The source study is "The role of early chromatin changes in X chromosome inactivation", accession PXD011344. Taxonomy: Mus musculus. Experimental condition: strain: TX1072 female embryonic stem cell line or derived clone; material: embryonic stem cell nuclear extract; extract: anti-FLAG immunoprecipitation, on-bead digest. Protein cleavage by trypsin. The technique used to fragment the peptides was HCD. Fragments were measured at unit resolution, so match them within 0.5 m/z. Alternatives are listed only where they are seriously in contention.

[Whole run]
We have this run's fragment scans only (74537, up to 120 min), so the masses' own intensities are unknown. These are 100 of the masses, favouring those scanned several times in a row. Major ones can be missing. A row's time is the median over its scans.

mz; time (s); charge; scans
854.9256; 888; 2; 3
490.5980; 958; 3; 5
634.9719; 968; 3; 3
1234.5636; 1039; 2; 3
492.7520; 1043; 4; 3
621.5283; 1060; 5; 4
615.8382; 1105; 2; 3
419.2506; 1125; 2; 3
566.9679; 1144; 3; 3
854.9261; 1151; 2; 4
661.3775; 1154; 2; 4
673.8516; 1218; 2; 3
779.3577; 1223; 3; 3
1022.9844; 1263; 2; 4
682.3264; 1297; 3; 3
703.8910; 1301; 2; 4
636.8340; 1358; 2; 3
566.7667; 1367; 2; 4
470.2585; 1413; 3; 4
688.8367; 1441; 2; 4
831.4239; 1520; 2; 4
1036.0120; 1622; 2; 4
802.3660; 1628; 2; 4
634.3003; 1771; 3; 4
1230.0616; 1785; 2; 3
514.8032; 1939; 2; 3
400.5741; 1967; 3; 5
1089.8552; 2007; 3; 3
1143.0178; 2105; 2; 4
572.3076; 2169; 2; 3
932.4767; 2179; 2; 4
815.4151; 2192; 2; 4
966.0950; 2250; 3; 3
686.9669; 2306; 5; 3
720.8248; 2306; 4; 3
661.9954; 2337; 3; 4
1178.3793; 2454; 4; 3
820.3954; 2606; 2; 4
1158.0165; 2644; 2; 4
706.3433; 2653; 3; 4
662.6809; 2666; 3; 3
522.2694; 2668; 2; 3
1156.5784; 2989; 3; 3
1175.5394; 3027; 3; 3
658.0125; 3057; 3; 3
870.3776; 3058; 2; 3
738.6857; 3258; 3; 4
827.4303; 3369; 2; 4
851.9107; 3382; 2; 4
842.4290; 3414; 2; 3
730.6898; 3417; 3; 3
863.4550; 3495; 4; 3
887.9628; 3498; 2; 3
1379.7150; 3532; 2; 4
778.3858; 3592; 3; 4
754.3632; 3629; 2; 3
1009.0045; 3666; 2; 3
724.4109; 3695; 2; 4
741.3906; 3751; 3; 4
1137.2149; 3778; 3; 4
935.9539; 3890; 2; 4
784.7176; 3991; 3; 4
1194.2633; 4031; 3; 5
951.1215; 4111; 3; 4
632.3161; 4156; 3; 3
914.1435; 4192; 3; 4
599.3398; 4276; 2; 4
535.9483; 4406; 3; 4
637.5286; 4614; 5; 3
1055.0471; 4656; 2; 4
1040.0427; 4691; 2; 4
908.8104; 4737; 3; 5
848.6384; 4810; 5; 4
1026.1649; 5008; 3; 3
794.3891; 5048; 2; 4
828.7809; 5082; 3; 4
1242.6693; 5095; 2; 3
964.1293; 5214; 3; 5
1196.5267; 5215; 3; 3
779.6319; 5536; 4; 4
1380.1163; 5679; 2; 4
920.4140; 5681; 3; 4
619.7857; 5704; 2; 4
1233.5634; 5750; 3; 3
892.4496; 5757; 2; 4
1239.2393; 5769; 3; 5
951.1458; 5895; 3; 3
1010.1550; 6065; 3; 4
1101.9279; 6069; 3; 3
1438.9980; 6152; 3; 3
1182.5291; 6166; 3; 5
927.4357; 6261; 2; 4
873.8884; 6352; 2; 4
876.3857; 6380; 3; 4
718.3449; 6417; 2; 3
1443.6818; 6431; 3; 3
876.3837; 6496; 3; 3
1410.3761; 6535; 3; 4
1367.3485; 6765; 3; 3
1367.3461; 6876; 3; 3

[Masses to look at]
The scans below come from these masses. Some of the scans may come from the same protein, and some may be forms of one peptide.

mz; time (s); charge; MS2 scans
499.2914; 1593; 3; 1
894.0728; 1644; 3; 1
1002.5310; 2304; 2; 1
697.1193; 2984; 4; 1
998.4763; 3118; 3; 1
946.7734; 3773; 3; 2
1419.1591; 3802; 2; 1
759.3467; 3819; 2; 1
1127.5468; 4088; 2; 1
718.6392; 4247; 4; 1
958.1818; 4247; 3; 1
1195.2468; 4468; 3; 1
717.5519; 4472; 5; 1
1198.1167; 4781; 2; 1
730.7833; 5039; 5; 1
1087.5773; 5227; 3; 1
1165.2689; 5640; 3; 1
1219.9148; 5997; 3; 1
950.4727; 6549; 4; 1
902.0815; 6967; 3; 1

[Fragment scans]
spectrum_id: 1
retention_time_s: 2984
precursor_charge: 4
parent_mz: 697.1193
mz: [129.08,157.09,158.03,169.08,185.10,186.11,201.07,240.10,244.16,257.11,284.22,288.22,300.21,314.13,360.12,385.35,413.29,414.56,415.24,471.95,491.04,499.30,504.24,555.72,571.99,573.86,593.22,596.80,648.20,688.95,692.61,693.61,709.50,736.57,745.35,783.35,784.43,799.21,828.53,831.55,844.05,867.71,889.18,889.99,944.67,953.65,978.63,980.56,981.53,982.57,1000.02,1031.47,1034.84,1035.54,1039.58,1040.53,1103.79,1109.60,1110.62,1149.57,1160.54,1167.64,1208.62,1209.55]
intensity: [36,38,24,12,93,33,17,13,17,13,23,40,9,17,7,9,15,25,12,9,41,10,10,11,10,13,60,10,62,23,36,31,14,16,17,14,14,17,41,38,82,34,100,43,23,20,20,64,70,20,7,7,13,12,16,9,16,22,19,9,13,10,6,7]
Possible identities:
  NAAPILHLSGMDVTVVKTDYEGQAKK | fairly confident
From: Acylglycerol kinase, mitochondrial (Agk, Q9ESW4)
Peak assignments:
  129.08 y1-H2O or b3++
  169.08 b2-NH3
  240.10 b3-NH3
  257.11 b3
  692.61 prec-H2O++++
  709.50 b20+++
  783.35 y14++
  844.05 y23+++
  867.71 y24+++
  978.63 y18++
  1034.84 y19++
  1039.58 y9
  1040.53 y9 M+1
  1103.79 y20++
  1149.57 y10-H2O
  1160.54 y21++
  1167.64 y10
  1208.62 y22-NH3++

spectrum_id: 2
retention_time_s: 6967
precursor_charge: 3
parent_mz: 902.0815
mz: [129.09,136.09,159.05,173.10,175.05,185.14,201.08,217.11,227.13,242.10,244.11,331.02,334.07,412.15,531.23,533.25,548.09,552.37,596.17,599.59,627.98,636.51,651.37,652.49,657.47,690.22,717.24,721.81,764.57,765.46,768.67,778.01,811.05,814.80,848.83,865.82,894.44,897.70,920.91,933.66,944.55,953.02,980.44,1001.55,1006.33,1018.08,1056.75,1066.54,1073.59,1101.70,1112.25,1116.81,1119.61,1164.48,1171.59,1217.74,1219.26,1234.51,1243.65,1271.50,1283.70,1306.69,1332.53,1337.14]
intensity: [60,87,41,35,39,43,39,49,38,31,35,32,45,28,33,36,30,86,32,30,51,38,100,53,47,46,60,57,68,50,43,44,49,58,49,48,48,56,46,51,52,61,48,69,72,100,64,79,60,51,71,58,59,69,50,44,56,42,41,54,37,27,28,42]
Possible identities:
  GEFYVIEYAACDATYNEIVTFER selected as M+1 | fairly confident
From: RNA-binding protein FXR1 (Fxr1, Q61584)
Peak assignments:
  136.09 immonium Y
  175.05 y1
  552.37 y4
  651.37 y5
  652.49 y5 M+1
  764.57 y6
  848.83 b15++
  933.66 y16++
  1001.55 b8

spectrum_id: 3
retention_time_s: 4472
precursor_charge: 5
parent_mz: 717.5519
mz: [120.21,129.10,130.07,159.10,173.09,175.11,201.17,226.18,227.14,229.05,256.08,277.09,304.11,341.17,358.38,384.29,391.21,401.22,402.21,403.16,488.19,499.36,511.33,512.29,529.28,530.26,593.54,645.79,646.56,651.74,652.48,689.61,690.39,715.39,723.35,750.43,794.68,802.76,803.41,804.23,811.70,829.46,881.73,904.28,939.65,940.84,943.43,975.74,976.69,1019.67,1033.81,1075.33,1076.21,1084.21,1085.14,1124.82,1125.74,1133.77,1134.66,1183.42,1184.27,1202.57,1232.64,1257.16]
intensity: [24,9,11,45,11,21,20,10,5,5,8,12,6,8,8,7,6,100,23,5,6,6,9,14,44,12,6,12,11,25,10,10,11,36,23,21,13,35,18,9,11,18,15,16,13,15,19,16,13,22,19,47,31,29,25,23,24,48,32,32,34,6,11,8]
Possible identities:
  GSNGAFYKGFIKDVHEDSLTVVFENNWQPER | fairly confident
From: RNA-binding protein FXR1 (Fxr1, Q61584)
Peak assignments:
  120.21 immonium F
  159.10 immonium W
  175.11 y1
  201.17 y3++
  304.11 y2
  358.38 y5++
  384.29 y3-NH3
  401.22 y3
  402.21 y3 M+1
  511.33 y4-H2O
  512.29 y4-NH3
  529.28 y4
  530.26 y4 M+1
  651.74 b18+++
  689.61 b19+++
  715.39 y5
  723.35 b20+++
  811.70 b15++
  829.46 y6
  943.43 y7
  1033.81 b19++
  1084.21 b20++
  1133.77 b21++
  1183.42 b22++
  1202.57 y9-NH3

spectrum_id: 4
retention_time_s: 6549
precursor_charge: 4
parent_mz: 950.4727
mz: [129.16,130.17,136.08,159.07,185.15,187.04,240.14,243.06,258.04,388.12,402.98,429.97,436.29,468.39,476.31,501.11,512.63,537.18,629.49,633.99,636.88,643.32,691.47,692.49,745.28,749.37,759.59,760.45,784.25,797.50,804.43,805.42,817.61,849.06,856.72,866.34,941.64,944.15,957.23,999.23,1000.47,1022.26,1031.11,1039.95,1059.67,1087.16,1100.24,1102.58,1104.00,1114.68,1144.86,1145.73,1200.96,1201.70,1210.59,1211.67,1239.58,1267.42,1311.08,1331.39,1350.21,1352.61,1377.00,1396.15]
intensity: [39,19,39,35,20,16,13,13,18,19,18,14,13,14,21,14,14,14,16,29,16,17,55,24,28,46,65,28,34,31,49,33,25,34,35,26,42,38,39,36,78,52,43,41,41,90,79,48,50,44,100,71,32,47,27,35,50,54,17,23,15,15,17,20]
Possible identities:
  HQAVLAALFGEEMIDEMSEEAPRPLPLDYEQIR selected as M+1 | confident
From: Multimerin-2 (Mmrn2, A6H6E2)
Peak assignments:
  136.08 immonium Y
  402.98 b8++
  436.29 b4
  476.31 b9++
  633.99 b12++
  691.47 b7
  692.49 b7 M+1
  804.43 b8
  805.42 b8 M+1
  849.06 y14++
  957.23 y16++
  999.23 y25+++
  1031.11 b28+++
  1087.16 y18++
  1144.86 y19++
  1200.96 y20++
  1331.39 y22++
  1396.15 y23++

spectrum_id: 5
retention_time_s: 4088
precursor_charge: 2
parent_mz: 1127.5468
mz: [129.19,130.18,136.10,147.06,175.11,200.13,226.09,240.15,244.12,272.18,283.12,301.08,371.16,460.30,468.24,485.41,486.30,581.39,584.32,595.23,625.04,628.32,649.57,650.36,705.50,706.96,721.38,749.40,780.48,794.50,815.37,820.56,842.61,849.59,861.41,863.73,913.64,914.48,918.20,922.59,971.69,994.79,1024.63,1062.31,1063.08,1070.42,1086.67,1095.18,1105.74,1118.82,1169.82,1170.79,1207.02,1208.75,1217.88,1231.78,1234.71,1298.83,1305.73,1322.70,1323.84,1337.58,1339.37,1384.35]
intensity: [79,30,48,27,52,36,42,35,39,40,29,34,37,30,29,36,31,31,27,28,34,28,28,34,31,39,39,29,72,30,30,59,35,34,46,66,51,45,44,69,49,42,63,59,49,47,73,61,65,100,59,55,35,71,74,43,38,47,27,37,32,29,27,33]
Possible identities:
  GQSVNMTDVNGQTPLMLSAYK | fairly confident
From: Palmitoyltransferase ZDHHC13 (Zdhhc13, Q9CWU2)
Peak assignments:
  129.19 y1-H2O
  136.10 immonium Y
  147.06 y1
  468.24 y4 or b5-H2O
  581.39 y5
  815.37 b8-H2O
  922.59 y8
  1118.82 prec-H2O++
  1208.75 y11
  1305.73 y12-NH3
  1322.70 y12
  1323.84 y12 M+1

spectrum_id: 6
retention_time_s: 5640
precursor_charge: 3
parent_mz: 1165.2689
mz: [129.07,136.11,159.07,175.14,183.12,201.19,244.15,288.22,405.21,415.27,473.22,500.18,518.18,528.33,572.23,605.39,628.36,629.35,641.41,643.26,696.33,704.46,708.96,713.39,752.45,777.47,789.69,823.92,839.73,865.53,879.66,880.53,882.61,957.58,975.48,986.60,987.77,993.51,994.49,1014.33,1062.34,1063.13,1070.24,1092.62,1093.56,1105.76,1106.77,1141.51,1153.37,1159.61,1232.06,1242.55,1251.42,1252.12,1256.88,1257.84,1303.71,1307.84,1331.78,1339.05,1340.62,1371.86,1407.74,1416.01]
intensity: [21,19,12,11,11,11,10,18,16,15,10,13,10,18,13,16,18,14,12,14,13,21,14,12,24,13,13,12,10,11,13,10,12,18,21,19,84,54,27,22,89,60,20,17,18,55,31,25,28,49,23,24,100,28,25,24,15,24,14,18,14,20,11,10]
Possible identities:
  TDEATFSKIPIGFIPLGQTSSLSHTLFAESGNK | fairly confident
From: Acylglycerol kinase, mitochondrial (Agk, Q9ESW4)
Peak assignments:
  244.15 y2-NH3
  405.21 y4
  500.18 b5-H2O
  518.18 b5
  605.39 y6
  704.46 b13++
  752.45 y7 or b7
  865.53 y8
  882.61 y17++
  975.48 b9-H2O
  987.77 y19++
  993.51 b9
  994.49 b9 M+1
  1093.56 y31+++
  1159.61 prec-H2O+++
  1251.42 y24++
  1303.71 y12
  1307.84 y25++
  1371.86 y26++ or b26++
  1407.74 b13

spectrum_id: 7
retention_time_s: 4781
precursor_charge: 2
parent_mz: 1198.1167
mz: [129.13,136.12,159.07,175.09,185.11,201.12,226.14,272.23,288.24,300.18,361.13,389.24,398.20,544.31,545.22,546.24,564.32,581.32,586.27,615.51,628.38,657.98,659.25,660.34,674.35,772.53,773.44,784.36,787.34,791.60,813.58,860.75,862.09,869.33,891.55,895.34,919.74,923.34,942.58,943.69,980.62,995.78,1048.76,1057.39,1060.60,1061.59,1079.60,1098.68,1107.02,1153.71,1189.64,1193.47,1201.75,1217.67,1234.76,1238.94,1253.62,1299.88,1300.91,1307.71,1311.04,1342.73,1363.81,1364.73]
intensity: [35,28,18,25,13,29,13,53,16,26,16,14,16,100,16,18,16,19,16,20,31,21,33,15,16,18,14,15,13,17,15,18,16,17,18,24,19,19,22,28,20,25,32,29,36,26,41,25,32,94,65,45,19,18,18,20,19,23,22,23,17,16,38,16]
Possible identities:
  EAVYTLGLNGGQLGHLLDPNGEK | fairly confident
From: Inhibitor of Bruton tyrosine kinase (Ibtk, Q6ZPR6)
Peak assignments:
  129.13 y1-H2O
  136.12 immonium Y
  201.12 b2
  272.23 a3
  300.18 b3
  544.31 y5
  545.22 y5 M+1
  546.24 b5-H2O
  564.32 b5
  659.25 y6
  660.34 y6 M+1
  772.53 y7
  1048.76 y20++
  1060.60 b21++
  1079.60 y10

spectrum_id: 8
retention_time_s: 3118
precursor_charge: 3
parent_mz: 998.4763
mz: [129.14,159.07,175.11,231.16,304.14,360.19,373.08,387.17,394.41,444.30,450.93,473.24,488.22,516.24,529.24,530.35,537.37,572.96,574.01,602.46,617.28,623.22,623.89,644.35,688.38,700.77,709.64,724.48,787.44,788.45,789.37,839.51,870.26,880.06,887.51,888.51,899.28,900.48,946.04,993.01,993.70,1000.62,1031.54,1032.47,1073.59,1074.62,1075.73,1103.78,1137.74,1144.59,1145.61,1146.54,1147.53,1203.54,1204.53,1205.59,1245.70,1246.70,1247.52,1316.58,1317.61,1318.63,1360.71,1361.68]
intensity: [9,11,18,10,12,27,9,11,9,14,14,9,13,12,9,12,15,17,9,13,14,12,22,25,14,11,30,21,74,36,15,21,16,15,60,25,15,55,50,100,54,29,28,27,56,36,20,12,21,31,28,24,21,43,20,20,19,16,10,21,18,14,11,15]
Possible identities:
  RTDEDAVLMDGLTESDTASVNENGLGKR | confident
From: a variant or close relative of RNA-binding protein FXR1 (Fxr1, Q61584)
Peak assignments:
  129.14 a1
  175.11 y1
  360.19 y3
  373.08 b3
  394.41 b7++
  444.30 y8++
  450.93 b8++
  473.24 y4
  516.24 b9++
  530.35 y5
  537.37 y10++
  572.96 y11++
  602.46 b11++
  617.28 b5
  644.35 y6
  688.38 b6
  709.64 b13++
  724.48 y14++
  787.44 b7
  788.45 b7 M+1
  839.51 y16++
  887.51 y8
  888.51 y8 M+1
  900.48 b8
  1031.54 b9
  1073.59 y10
  1074.62 y10 M+1
  1144.59 y11
  1203.54 b11
  1204.53 b11 M+1
  1245.70 y12
  1316.58 b12
  1360.71 y13

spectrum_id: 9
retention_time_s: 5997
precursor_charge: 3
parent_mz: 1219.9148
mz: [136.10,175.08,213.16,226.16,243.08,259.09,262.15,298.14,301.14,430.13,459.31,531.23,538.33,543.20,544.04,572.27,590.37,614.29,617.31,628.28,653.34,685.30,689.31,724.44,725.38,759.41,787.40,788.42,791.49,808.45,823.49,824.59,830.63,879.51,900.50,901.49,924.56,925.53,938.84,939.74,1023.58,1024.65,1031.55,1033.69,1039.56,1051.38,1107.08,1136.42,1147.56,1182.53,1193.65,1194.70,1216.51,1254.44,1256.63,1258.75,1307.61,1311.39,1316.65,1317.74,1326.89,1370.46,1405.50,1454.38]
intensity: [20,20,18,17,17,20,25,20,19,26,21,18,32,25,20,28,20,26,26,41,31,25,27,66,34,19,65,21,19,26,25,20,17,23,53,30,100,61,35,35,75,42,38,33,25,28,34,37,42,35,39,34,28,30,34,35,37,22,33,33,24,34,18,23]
Possible identities:
  RTDEDAVLMDGLTESDTASVNENGLVTVADYISR selected as M+1 | fairly confident
From: a variant or close relative of RNA-binding protein FXR1 (Fxr1, Q61584)
Peak assignments:
  136.10 immonium Y
  175.08 y1
  262.15 y2
  538.33 y4
  617.31 b5
  653.34 y5
  724.44 y6
  725.38 y6 M+1
  759.41 a7
  787.40 b7
  788.42 b7 M+1
  823.49 y7
  900.50 b8
  901.49 b8 M+1
  924.56 y8
  1023.58 y9
  1024.65 y9 M+1
  1031.55 b9
  1193.65 y11
  1194.70 y11 M+1
  1307.61 y12
  1316.65 b12
  1317.74 b25++

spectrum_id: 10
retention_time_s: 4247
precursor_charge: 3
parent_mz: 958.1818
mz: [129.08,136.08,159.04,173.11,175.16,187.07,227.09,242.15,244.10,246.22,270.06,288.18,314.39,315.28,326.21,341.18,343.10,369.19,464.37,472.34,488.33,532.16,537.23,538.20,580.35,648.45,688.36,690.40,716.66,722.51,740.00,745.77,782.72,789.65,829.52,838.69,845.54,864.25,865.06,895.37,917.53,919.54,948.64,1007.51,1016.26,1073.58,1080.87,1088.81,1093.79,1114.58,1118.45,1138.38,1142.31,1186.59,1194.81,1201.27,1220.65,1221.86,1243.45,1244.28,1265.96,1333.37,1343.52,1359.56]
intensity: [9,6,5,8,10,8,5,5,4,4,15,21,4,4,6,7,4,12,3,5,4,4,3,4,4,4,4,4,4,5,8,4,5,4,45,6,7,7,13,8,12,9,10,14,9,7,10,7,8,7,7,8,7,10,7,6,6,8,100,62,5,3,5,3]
Possible identities:
  GETVPLDVLQIKGEKEQPVYAMTGLR selected as M+1 | tentative
  GETVPLDVLQIKGEKEQPVYAMTLGR selected as M+1 | doubtful
From: Acylglycerol kinase, mitochondrial (Agk, Q9ESW4), if the peptide is right
Peak assignments (first sequence):
  136.08 immonium Y
  159.04 a2
  173.11 y3++
  175.16 y1
  187.07 b2
  270.06 b3-H2O
  288.18 y2
  369.19 b4-H2O
  648.45 y6
  829.52 y22+++
  1007.51 y9
  1080.87 y19++
  1194.81 y21++
  1243.45 y22++

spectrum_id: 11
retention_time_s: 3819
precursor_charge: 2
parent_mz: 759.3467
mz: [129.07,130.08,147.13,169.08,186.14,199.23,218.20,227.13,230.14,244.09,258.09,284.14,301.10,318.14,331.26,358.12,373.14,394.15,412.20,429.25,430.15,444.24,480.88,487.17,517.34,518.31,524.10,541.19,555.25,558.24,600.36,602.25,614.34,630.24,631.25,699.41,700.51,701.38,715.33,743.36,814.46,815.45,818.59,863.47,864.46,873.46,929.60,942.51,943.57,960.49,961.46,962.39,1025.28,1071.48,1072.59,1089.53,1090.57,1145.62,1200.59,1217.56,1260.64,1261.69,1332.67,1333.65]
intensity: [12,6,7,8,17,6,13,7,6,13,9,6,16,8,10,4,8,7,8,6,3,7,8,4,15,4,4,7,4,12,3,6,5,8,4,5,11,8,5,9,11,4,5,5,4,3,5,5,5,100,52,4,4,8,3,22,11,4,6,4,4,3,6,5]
Possible identities:
  ANDQEPCGWWLAK | confident
From: RNA-binding protein FXR1 (Fxr1, Q61584)
Peak assignments:
  129.07 y1-H2O
  147.13 y1
  169.08 b2-NH3
  186.14 b2
  218.20 y2
  284.14 b3-NH3
  301.10 b3
  331.26 y3
  412.20 b4-NH3
  429.25 b4
  480.88 y8++
  517.34 y4
  518.31 y4 M+1
  541.19 b5-NH3
  558.24 b5
  743.36 y6-NH3
  863.47 y7
  942.51 y8-H2O
  960.49 y8
  961.46 y8 M+1
  1071.48 y9-H2O
  1089.53 y9
  1090.57 y9 M+1
  1200.59 y10-NH3
  1217.56 y10
  1332.67 y11
  1333.65 y11 M+1

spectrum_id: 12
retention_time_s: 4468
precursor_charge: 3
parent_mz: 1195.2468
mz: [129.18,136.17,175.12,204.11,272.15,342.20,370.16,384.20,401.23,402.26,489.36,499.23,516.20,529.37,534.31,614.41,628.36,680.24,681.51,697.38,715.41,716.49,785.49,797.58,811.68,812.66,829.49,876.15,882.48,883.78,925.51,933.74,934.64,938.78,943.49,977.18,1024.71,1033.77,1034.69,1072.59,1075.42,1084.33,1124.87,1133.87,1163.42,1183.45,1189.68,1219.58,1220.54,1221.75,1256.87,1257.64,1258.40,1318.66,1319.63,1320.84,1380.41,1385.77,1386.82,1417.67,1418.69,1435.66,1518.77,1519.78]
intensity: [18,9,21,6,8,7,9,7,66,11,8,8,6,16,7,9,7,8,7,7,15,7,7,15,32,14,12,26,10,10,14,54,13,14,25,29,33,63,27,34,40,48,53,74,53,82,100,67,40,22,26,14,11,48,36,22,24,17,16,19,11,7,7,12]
Same neutral mass as scan 3, in a different charge state and at about the same time. Recurring here: that scan's b21++, b22++, y1, y3, y4, y5, y6 and y7.
Possible identities:
  GSNGAFYKGFIKDVHEDSLTVVFENNWQPER | confident
From: RNA-binding protein FXR1 (Fxr1, Q61584)
Peak assignments:
  136.17 immonium Y
  175.12 y1
  370.16 b5-NH3
  384.20 y3-NH3
  401.23 y3
  402.26 y3 M+1
  516.20 b6-H2O
  529.37 y4
  534.31 b6
  680.24 b7-NH3
  715.41 y5
  716.49 y5 M+1
  811.68 b15++
  829.49 y6
  876.15 b16++
  882.48 b9
  925.51 y7-H2O
  933.74 b17++
  943.49 y7
  977.18 b18++
  1024.71 b19-H2O++
  1033.77 b19++
  1072.59 y8
  1084.33 b20++
  1133.87 b21++
  1183.45 b22++
  1219.58 y9
  1220.54 y9 M+1
  1256.87 b23++
  1318.66 y10
  1319.63 y10 M+1
  1380.41 y23++
  1385.77 b13
  1386.82 b13 M+1
  1417.67 y11
  1418.69 y11 M+1
  1518.77 y12

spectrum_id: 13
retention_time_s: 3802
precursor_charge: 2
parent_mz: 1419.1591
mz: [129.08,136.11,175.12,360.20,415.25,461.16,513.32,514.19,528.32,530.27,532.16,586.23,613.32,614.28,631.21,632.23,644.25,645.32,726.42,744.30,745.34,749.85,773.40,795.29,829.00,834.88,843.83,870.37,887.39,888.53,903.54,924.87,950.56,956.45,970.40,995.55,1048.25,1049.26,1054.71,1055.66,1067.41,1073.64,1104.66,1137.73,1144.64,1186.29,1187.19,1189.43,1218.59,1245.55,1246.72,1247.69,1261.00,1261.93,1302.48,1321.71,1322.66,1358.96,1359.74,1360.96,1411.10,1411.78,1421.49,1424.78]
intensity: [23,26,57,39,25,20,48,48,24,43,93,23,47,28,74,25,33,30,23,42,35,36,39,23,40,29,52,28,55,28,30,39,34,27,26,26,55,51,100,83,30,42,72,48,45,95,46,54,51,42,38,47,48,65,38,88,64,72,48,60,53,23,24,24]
Relative to scan 8, this peptide measures about 156.10 Da lighter. Recurring here: scan 8's y3, y5, y6, y8, y10, y11, y12 and y13. Shifted by that mass: scan 8's b5 to 461.16 (b4 here), b6 to 532.16 (b5 here), b7 to 631.21 (b6 here), b8 to 744.30 (b7 here).
Possible identities:
  TDEDAVLMDGLTESDTASVNENGLGKR | confident
From: a variant or close relative of RNA-binding protein FXR1 (Fxr1, Q61584)
Peak assignments:
  175.12 y1
  360.20 y3
  461.16 b4
  530.27 y5
  532.16 b5
  613.32 b6-H2O
  631.21 b6
  632.23 b6 M+1
  644.25 y6
  726.42 b7-H2O
  744.30 b7
  773.40 y7
  870.37 y8-NH3
  887.39 y8
  888.53 y8 M+1
  1073.64 y10
  1144.64 y11
  1189.43 y23++
  1245.55 y12
  1246.72 y12 M+1
  1360.96 y13

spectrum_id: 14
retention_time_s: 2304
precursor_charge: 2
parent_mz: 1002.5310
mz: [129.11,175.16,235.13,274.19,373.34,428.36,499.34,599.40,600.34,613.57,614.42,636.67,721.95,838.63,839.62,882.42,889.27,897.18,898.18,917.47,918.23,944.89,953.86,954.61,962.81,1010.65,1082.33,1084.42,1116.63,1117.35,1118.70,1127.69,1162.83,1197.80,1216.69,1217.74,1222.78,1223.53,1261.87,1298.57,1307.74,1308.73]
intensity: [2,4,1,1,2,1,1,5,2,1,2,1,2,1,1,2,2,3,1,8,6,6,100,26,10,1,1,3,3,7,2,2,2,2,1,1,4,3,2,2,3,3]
Possible identities:
  REEIIIQKEVS[+79.9663]PEVVR | leaning
From: Zinc finger CCCH domain-containing protein 13 (Zc3h13, E9Q784), if the peptide is right
Peak assignments:
  129.11 a1
  175.16 y1
  274.19 y2
  599.40 y5
  600.34 y5 M+1
  953.86 prec-H3PO4++
  1010.65 b8
  1307.74 b11-H3PO4

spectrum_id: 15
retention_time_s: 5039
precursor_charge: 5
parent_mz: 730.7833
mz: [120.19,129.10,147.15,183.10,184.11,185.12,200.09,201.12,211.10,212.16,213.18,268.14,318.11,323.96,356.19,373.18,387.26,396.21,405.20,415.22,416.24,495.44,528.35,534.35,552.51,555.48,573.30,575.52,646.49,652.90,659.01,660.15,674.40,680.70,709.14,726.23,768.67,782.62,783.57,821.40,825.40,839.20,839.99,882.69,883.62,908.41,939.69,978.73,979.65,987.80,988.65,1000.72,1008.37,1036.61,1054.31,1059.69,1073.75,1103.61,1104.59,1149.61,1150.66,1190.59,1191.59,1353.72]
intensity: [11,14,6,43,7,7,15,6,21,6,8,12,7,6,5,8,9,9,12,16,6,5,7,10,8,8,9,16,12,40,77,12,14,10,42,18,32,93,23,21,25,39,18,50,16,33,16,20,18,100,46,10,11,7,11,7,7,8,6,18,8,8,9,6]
Relative to scan 6, the neutral mass is about 156.10 Da heavier. Recurring here: scan 6's y4, y17++ and y19++. Shifted by that mass, divided by the ion's charge: scan 6's b5 to 674.40 (b6 here), b9 to 1149.61 (b10 here), b13++ to 782.62 (b14++ here).
Possible identities:
  RTDEATFSKIPIGFIPLGQTSSLSHTLFAESGNK | confident
From: Acylglycerol kinase, mitochondrial (Agk, Q9ESW4)
Peak assignments:
  120.19 immonium F
  129.10 a1 or y1-H2O
  147.15 y1
  318.11 y3
  356.19 b3-NH3
  373.18 b3
  387.26 y4-H2O
  405.20 y4
  534.35 y5
  552.51 y10++
  573.30 b5
  575.52 b10++
  659.01 y19+++
  674.40 b6
  680.70 b12++
  709.14 b13++
  782.62 b14++
  821.40 b7
  839.20 b15++
  882.69 y17++
  908.41 b8
  978.73 y19-H2O++
  987.80 y19++
  1103.61 y10
  1104.59 y10 M+1
  1149.61 b10
  1150.66 b10 M+1
  1190.59 y11

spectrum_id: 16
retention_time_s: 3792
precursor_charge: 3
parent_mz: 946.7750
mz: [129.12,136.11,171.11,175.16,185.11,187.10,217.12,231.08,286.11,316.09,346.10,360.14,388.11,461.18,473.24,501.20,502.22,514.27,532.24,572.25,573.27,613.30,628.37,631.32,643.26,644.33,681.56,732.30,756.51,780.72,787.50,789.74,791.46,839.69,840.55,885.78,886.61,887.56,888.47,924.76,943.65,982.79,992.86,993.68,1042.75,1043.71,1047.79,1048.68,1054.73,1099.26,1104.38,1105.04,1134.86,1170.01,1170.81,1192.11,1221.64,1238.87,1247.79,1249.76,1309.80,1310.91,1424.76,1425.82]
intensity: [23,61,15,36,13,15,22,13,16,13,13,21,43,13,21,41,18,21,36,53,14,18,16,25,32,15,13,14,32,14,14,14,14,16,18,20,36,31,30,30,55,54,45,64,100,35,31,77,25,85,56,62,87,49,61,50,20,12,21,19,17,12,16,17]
Possible identities:
  TDEDAVLMDGLTESDTASVN[+0.9840]ENGLGKR | doubtful
  TDEDAVLMDGLTESDTASVNEN[+0.9840]GLGKR | doubtful
  TDEDAVLMDGLTESDTASVNENGLGKR selected as M+1 | doubtful
From: a variant or close relative of RNA-binding protein FXR1 (Fxr1, Q61584), if the peptide is right
Peak assignments (first sequence):
  175.16 y1
  217.12 b2
  346.10 b3
  360.14 y3
  461.18 b4
  473.24 y4
  514.27 b5-H2O
  532.24 b5
  613.30 b6-H2O
  631.32 b6
  681.56 y13++
  789.74 y15++
  982.79 y19++
  1104.38 y21++

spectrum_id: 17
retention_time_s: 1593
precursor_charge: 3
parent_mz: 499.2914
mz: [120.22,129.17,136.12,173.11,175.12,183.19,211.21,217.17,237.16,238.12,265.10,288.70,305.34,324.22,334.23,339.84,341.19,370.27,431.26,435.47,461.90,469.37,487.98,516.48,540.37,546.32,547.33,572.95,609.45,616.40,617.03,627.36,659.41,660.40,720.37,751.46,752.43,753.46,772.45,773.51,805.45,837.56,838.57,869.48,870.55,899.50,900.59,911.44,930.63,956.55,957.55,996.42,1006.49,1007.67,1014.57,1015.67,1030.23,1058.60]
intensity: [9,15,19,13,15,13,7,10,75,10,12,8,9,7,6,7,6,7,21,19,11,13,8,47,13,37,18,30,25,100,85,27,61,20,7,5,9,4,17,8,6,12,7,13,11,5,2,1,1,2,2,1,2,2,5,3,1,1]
Possible identities:
  KAAVVASPLLDQQR | confident
From: Zinc finger CCCH domain-containing protein 13 (Zc3h13, E9Q784)
Peak assignments:
  136.12 b3++
  175.12 y1
  183.19 b2-NH3
  305.34 b7-H2O++
  370.27 b4
  431.26 y3
  435.47 y7++
  469.37 b5
  540.37 b6
  546.32 y4
  547.33 y4 M+1
  627.36 b7
  659.41 y5
  660.40 y5 M+1
  772.45 y6
  773.51 y6 M+1
  837.56 b9
  838.57 b9 M+1
  869.48 y7
  956.55 y8

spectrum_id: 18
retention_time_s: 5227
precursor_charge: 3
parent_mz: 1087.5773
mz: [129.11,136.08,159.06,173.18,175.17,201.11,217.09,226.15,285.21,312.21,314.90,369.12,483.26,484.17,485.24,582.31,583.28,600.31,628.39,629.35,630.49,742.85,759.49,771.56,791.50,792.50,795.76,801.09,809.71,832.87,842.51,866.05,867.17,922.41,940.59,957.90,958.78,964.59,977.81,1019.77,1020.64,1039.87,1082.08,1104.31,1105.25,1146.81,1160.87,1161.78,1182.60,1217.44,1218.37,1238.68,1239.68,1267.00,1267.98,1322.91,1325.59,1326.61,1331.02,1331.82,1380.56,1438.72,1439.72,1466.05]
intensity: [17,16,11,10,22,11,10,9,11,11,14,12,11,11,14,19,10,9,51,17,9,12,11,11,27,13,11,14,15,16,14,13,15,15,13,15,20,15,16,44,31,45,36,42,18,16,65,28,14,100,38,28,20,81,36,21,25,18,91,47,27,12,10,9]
Possible identities:
  ESIGNVQVLLEYHIAYLKEVEQLRMER selected as M+1 | fairly confident
From: RNA-binding protein FXR1 (Fxr1, Q61584)
Peak assignments:
  136.08 immonium Y
  175.17 y1
  217.09 b2
  312.21 b3-H2O
  369.12 b4-H2O
  483.26 b5-H2O
  582.31 b6-H2O
  600.31 b6
  832.87 y13++
  922.41 b9-H2O
  940.59 b9
  957.90 y15++
  977.81 y24+++
  1039.87 y16++
  1104.31 y17++
  1160.87 y18++
  1182.60 b11
  1217.44 y19++
  1267.00 y20++
  1331.02 y21++
  1380.56 y22++
  1466.05 y24++

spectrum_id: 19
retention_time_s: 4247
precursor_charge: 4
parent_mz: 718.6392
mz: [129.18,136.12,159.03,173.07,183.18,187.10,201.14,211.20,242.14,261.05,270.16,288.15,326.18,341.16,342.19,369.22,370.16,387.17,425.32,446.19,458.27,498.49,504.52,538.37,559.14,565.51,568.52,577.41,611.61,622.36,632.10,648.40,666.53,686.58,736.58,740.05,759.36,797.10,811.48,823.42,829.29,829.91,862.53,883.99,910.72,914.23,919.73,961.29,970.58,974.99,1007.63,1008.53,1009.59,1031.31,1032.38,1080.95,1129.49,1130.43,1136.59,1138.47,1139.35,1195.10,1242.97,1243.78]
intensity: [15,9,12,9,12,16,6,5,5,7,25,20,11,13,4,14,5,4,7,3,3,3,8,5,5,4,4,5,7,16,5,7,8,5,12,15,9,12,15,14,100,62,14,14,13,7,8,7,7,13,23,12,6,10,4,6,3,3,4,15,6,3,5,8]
Possible identities:
  GETVPLDVLQIKGEKEQPVYAMTGLR | confident
From: Acylglycerol kinase, mitochondrial (Agk, Q9ESW4)
Peak assignments:
  136.12 immonium Y
  159.03 a2
  173.07 y3++
  187.10 b2
  270.16 b3-H2O or y2-H2O
  288.15 b3
  369.22 b4-H2O
  370.16 b4-H2O M+1
  387.17 b4
  446.19 y4
  504.52 y9++
  568.52 y10++
  577.41 y5
  622.36 b17+++
  648.40 y6
  759.36 y20+++
  797.10 y21+++
  811.48 y7 or b8
  829.29 y22+++
  862.53 y23+++ or b24+++
  910.72 y16++
  974.99 y17++
  1007.63 y9
  1008.53 y9 M+1
  1031.31 y18++ or b19++
  1138.47 y20++

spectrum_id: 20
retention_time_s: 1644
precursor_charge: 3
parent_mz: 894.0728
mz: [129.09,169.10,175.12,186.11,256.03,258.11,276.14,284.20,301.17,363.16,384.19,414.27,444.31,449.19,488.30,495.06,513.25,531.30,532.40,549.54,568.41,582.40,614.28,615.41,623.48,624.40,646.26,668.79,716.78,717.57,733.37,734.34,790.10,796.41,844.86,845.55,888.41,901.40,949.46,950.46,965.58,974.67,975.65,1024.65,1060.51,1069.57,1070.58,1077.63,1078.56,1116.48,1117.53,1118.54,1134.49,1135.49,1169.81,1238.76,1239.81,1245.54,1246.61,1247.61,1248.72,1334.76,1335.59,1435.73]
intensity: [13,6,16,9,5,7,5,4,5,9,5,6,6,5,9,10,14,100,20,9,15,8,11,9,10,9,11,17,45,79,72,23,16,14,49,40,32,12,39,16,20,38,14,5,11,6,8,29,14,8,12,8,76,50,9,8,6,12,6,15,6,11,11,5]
Possible identities:
  GKEESCVPASQETSLGQDTSDPASTR | confident
From: A-kinase anchor protein 1, mitochondrial (Akap1, O08715)
Peak assignments:
  169.10 b2-NH3
  175.12 y1
  186.11 b2
  258.11 y2-H2O
  276.14 y2
  363.16 y3
  444.31 b4
  495.06 b10++
  513.25 b5-H2O or y5-H2O
  531.30 y5 or b5
  623.48 b12++
  646.26 y6
  717.57 b14++
  733.37 y7 or b7
  888.41 prec-H2O+++
  901.40 b9
  949.46 y9
  950.46 y9 M+1
  965.58 b19-H2O++ or y19-H2O++
  974.67 y19++ or b19++
  1060.51 y10-NH3
  1077.63 y10
  1078.56 y10 M+1
  1116.48 b11
  1117.53 y11-NH3
  1118.54 y11-NH3 M+1
  1134.49 y11
  1135.49 y11 M+1
  1245.54 b12
  1246.61 b12 M+1
  1247.61 y12
  1248.72 y12 M+1
  1334.76 y13
  1335.59 y13 M+1
  1435.73 y14

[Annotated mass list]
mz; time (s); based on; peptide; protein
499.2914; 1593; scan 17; KAAVVASPLLDQQR; Zc3h13
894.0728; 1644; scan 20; GKEESCVPASQETSLGQDTSDPASTR; Akap1
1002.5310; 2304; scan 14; REEIIIQKEVS[+79.9663]PEVVR (uncertain); Zc3h13, if the peptide is right
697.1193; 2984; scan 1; NAAPILHLSGMDVTVVKTDYEGQAKK; Agk
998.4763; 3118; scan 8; RTDEDAVLMDGLTESDTASVNENGLGKR; a variant or close relative of Fxr1
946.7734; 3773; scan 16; TDEDAVLMDGLTESDTASVN[+0.9840]ENGLGKR (only a guess); a variant or close relative of Fxr1, if the peptide is right
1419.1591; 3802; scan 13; TDEDAVLMDGLTESDTASVNENGLGKR; a variant or close relative of Fxr1
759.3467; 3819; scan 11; ANDQEPCGWWLAK; Fxr1
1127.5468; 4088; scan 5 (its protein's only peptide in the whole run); GQSVNMTDVNGQTPLMLSAYK; Zdhhc13 (rests on one peptide)
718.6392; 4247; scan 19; GETVPLDVLQIKGEKEQPVYAMTGLR; Agk
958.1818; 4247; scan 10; GETVPLDVLQIKGEKEQPVYAMTGLR selected as M+1 (uncertain); Agk, if the peptide is right
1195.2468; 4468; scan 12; GSNGAFYKGFIKDVHEDSLTVVFENNWQPER; Fxr1
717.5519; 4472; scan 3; GSNGAFYKGFIKDVHEDSLTVVFENNWQPER; Fxr1
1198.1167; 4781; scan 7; EAVYTLGLNGGQLGHLLDPNGEK; Ibtk
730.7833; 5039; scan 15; RTDEATFSKIPIGFIPLGQTSSLSHTLFAESGNK; Agk
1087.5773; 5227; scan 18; ESIGNVQVLLEYHIAYLKEVEQLRMER selected as M+1; Fxr1
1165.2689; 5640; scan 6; TDEATFSKIPIGFIPLGQTSSLSHTLFAESGNK; Agk
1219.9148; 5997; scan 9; RTDEDAVLMDGLTESDTASVNENGLVTVADYISR selected as M+1; a variant or close relative of Fxr1
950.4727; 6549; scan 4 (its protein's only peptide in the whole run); HQAVLAALFGEEMIDEMSEEAPRPLPLDYEQIR selected as M+1; Mmrn2 (rests on one peptide)
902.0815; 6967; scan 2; GEFYVIEYAACDATYNEIVTFER selected as M+1; Fxr1

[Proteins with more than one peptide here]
- Scans 1, 6, 15 and 19: 4 peptides of Acylglycerol kinase, mitochondrial (Agk, Q9ESW4). These scans cover residues 83-108, 138-171 and 185-210 of its 421 residues. Scan 10 may belong here too.
- Scans 2, 3, 8, 9, 11, 12, 13 and 18: 7 peptides of RNA-binding protein FXR1 (Fxr1, Q61584) or of its close relatives. Scan 16 may belong here too.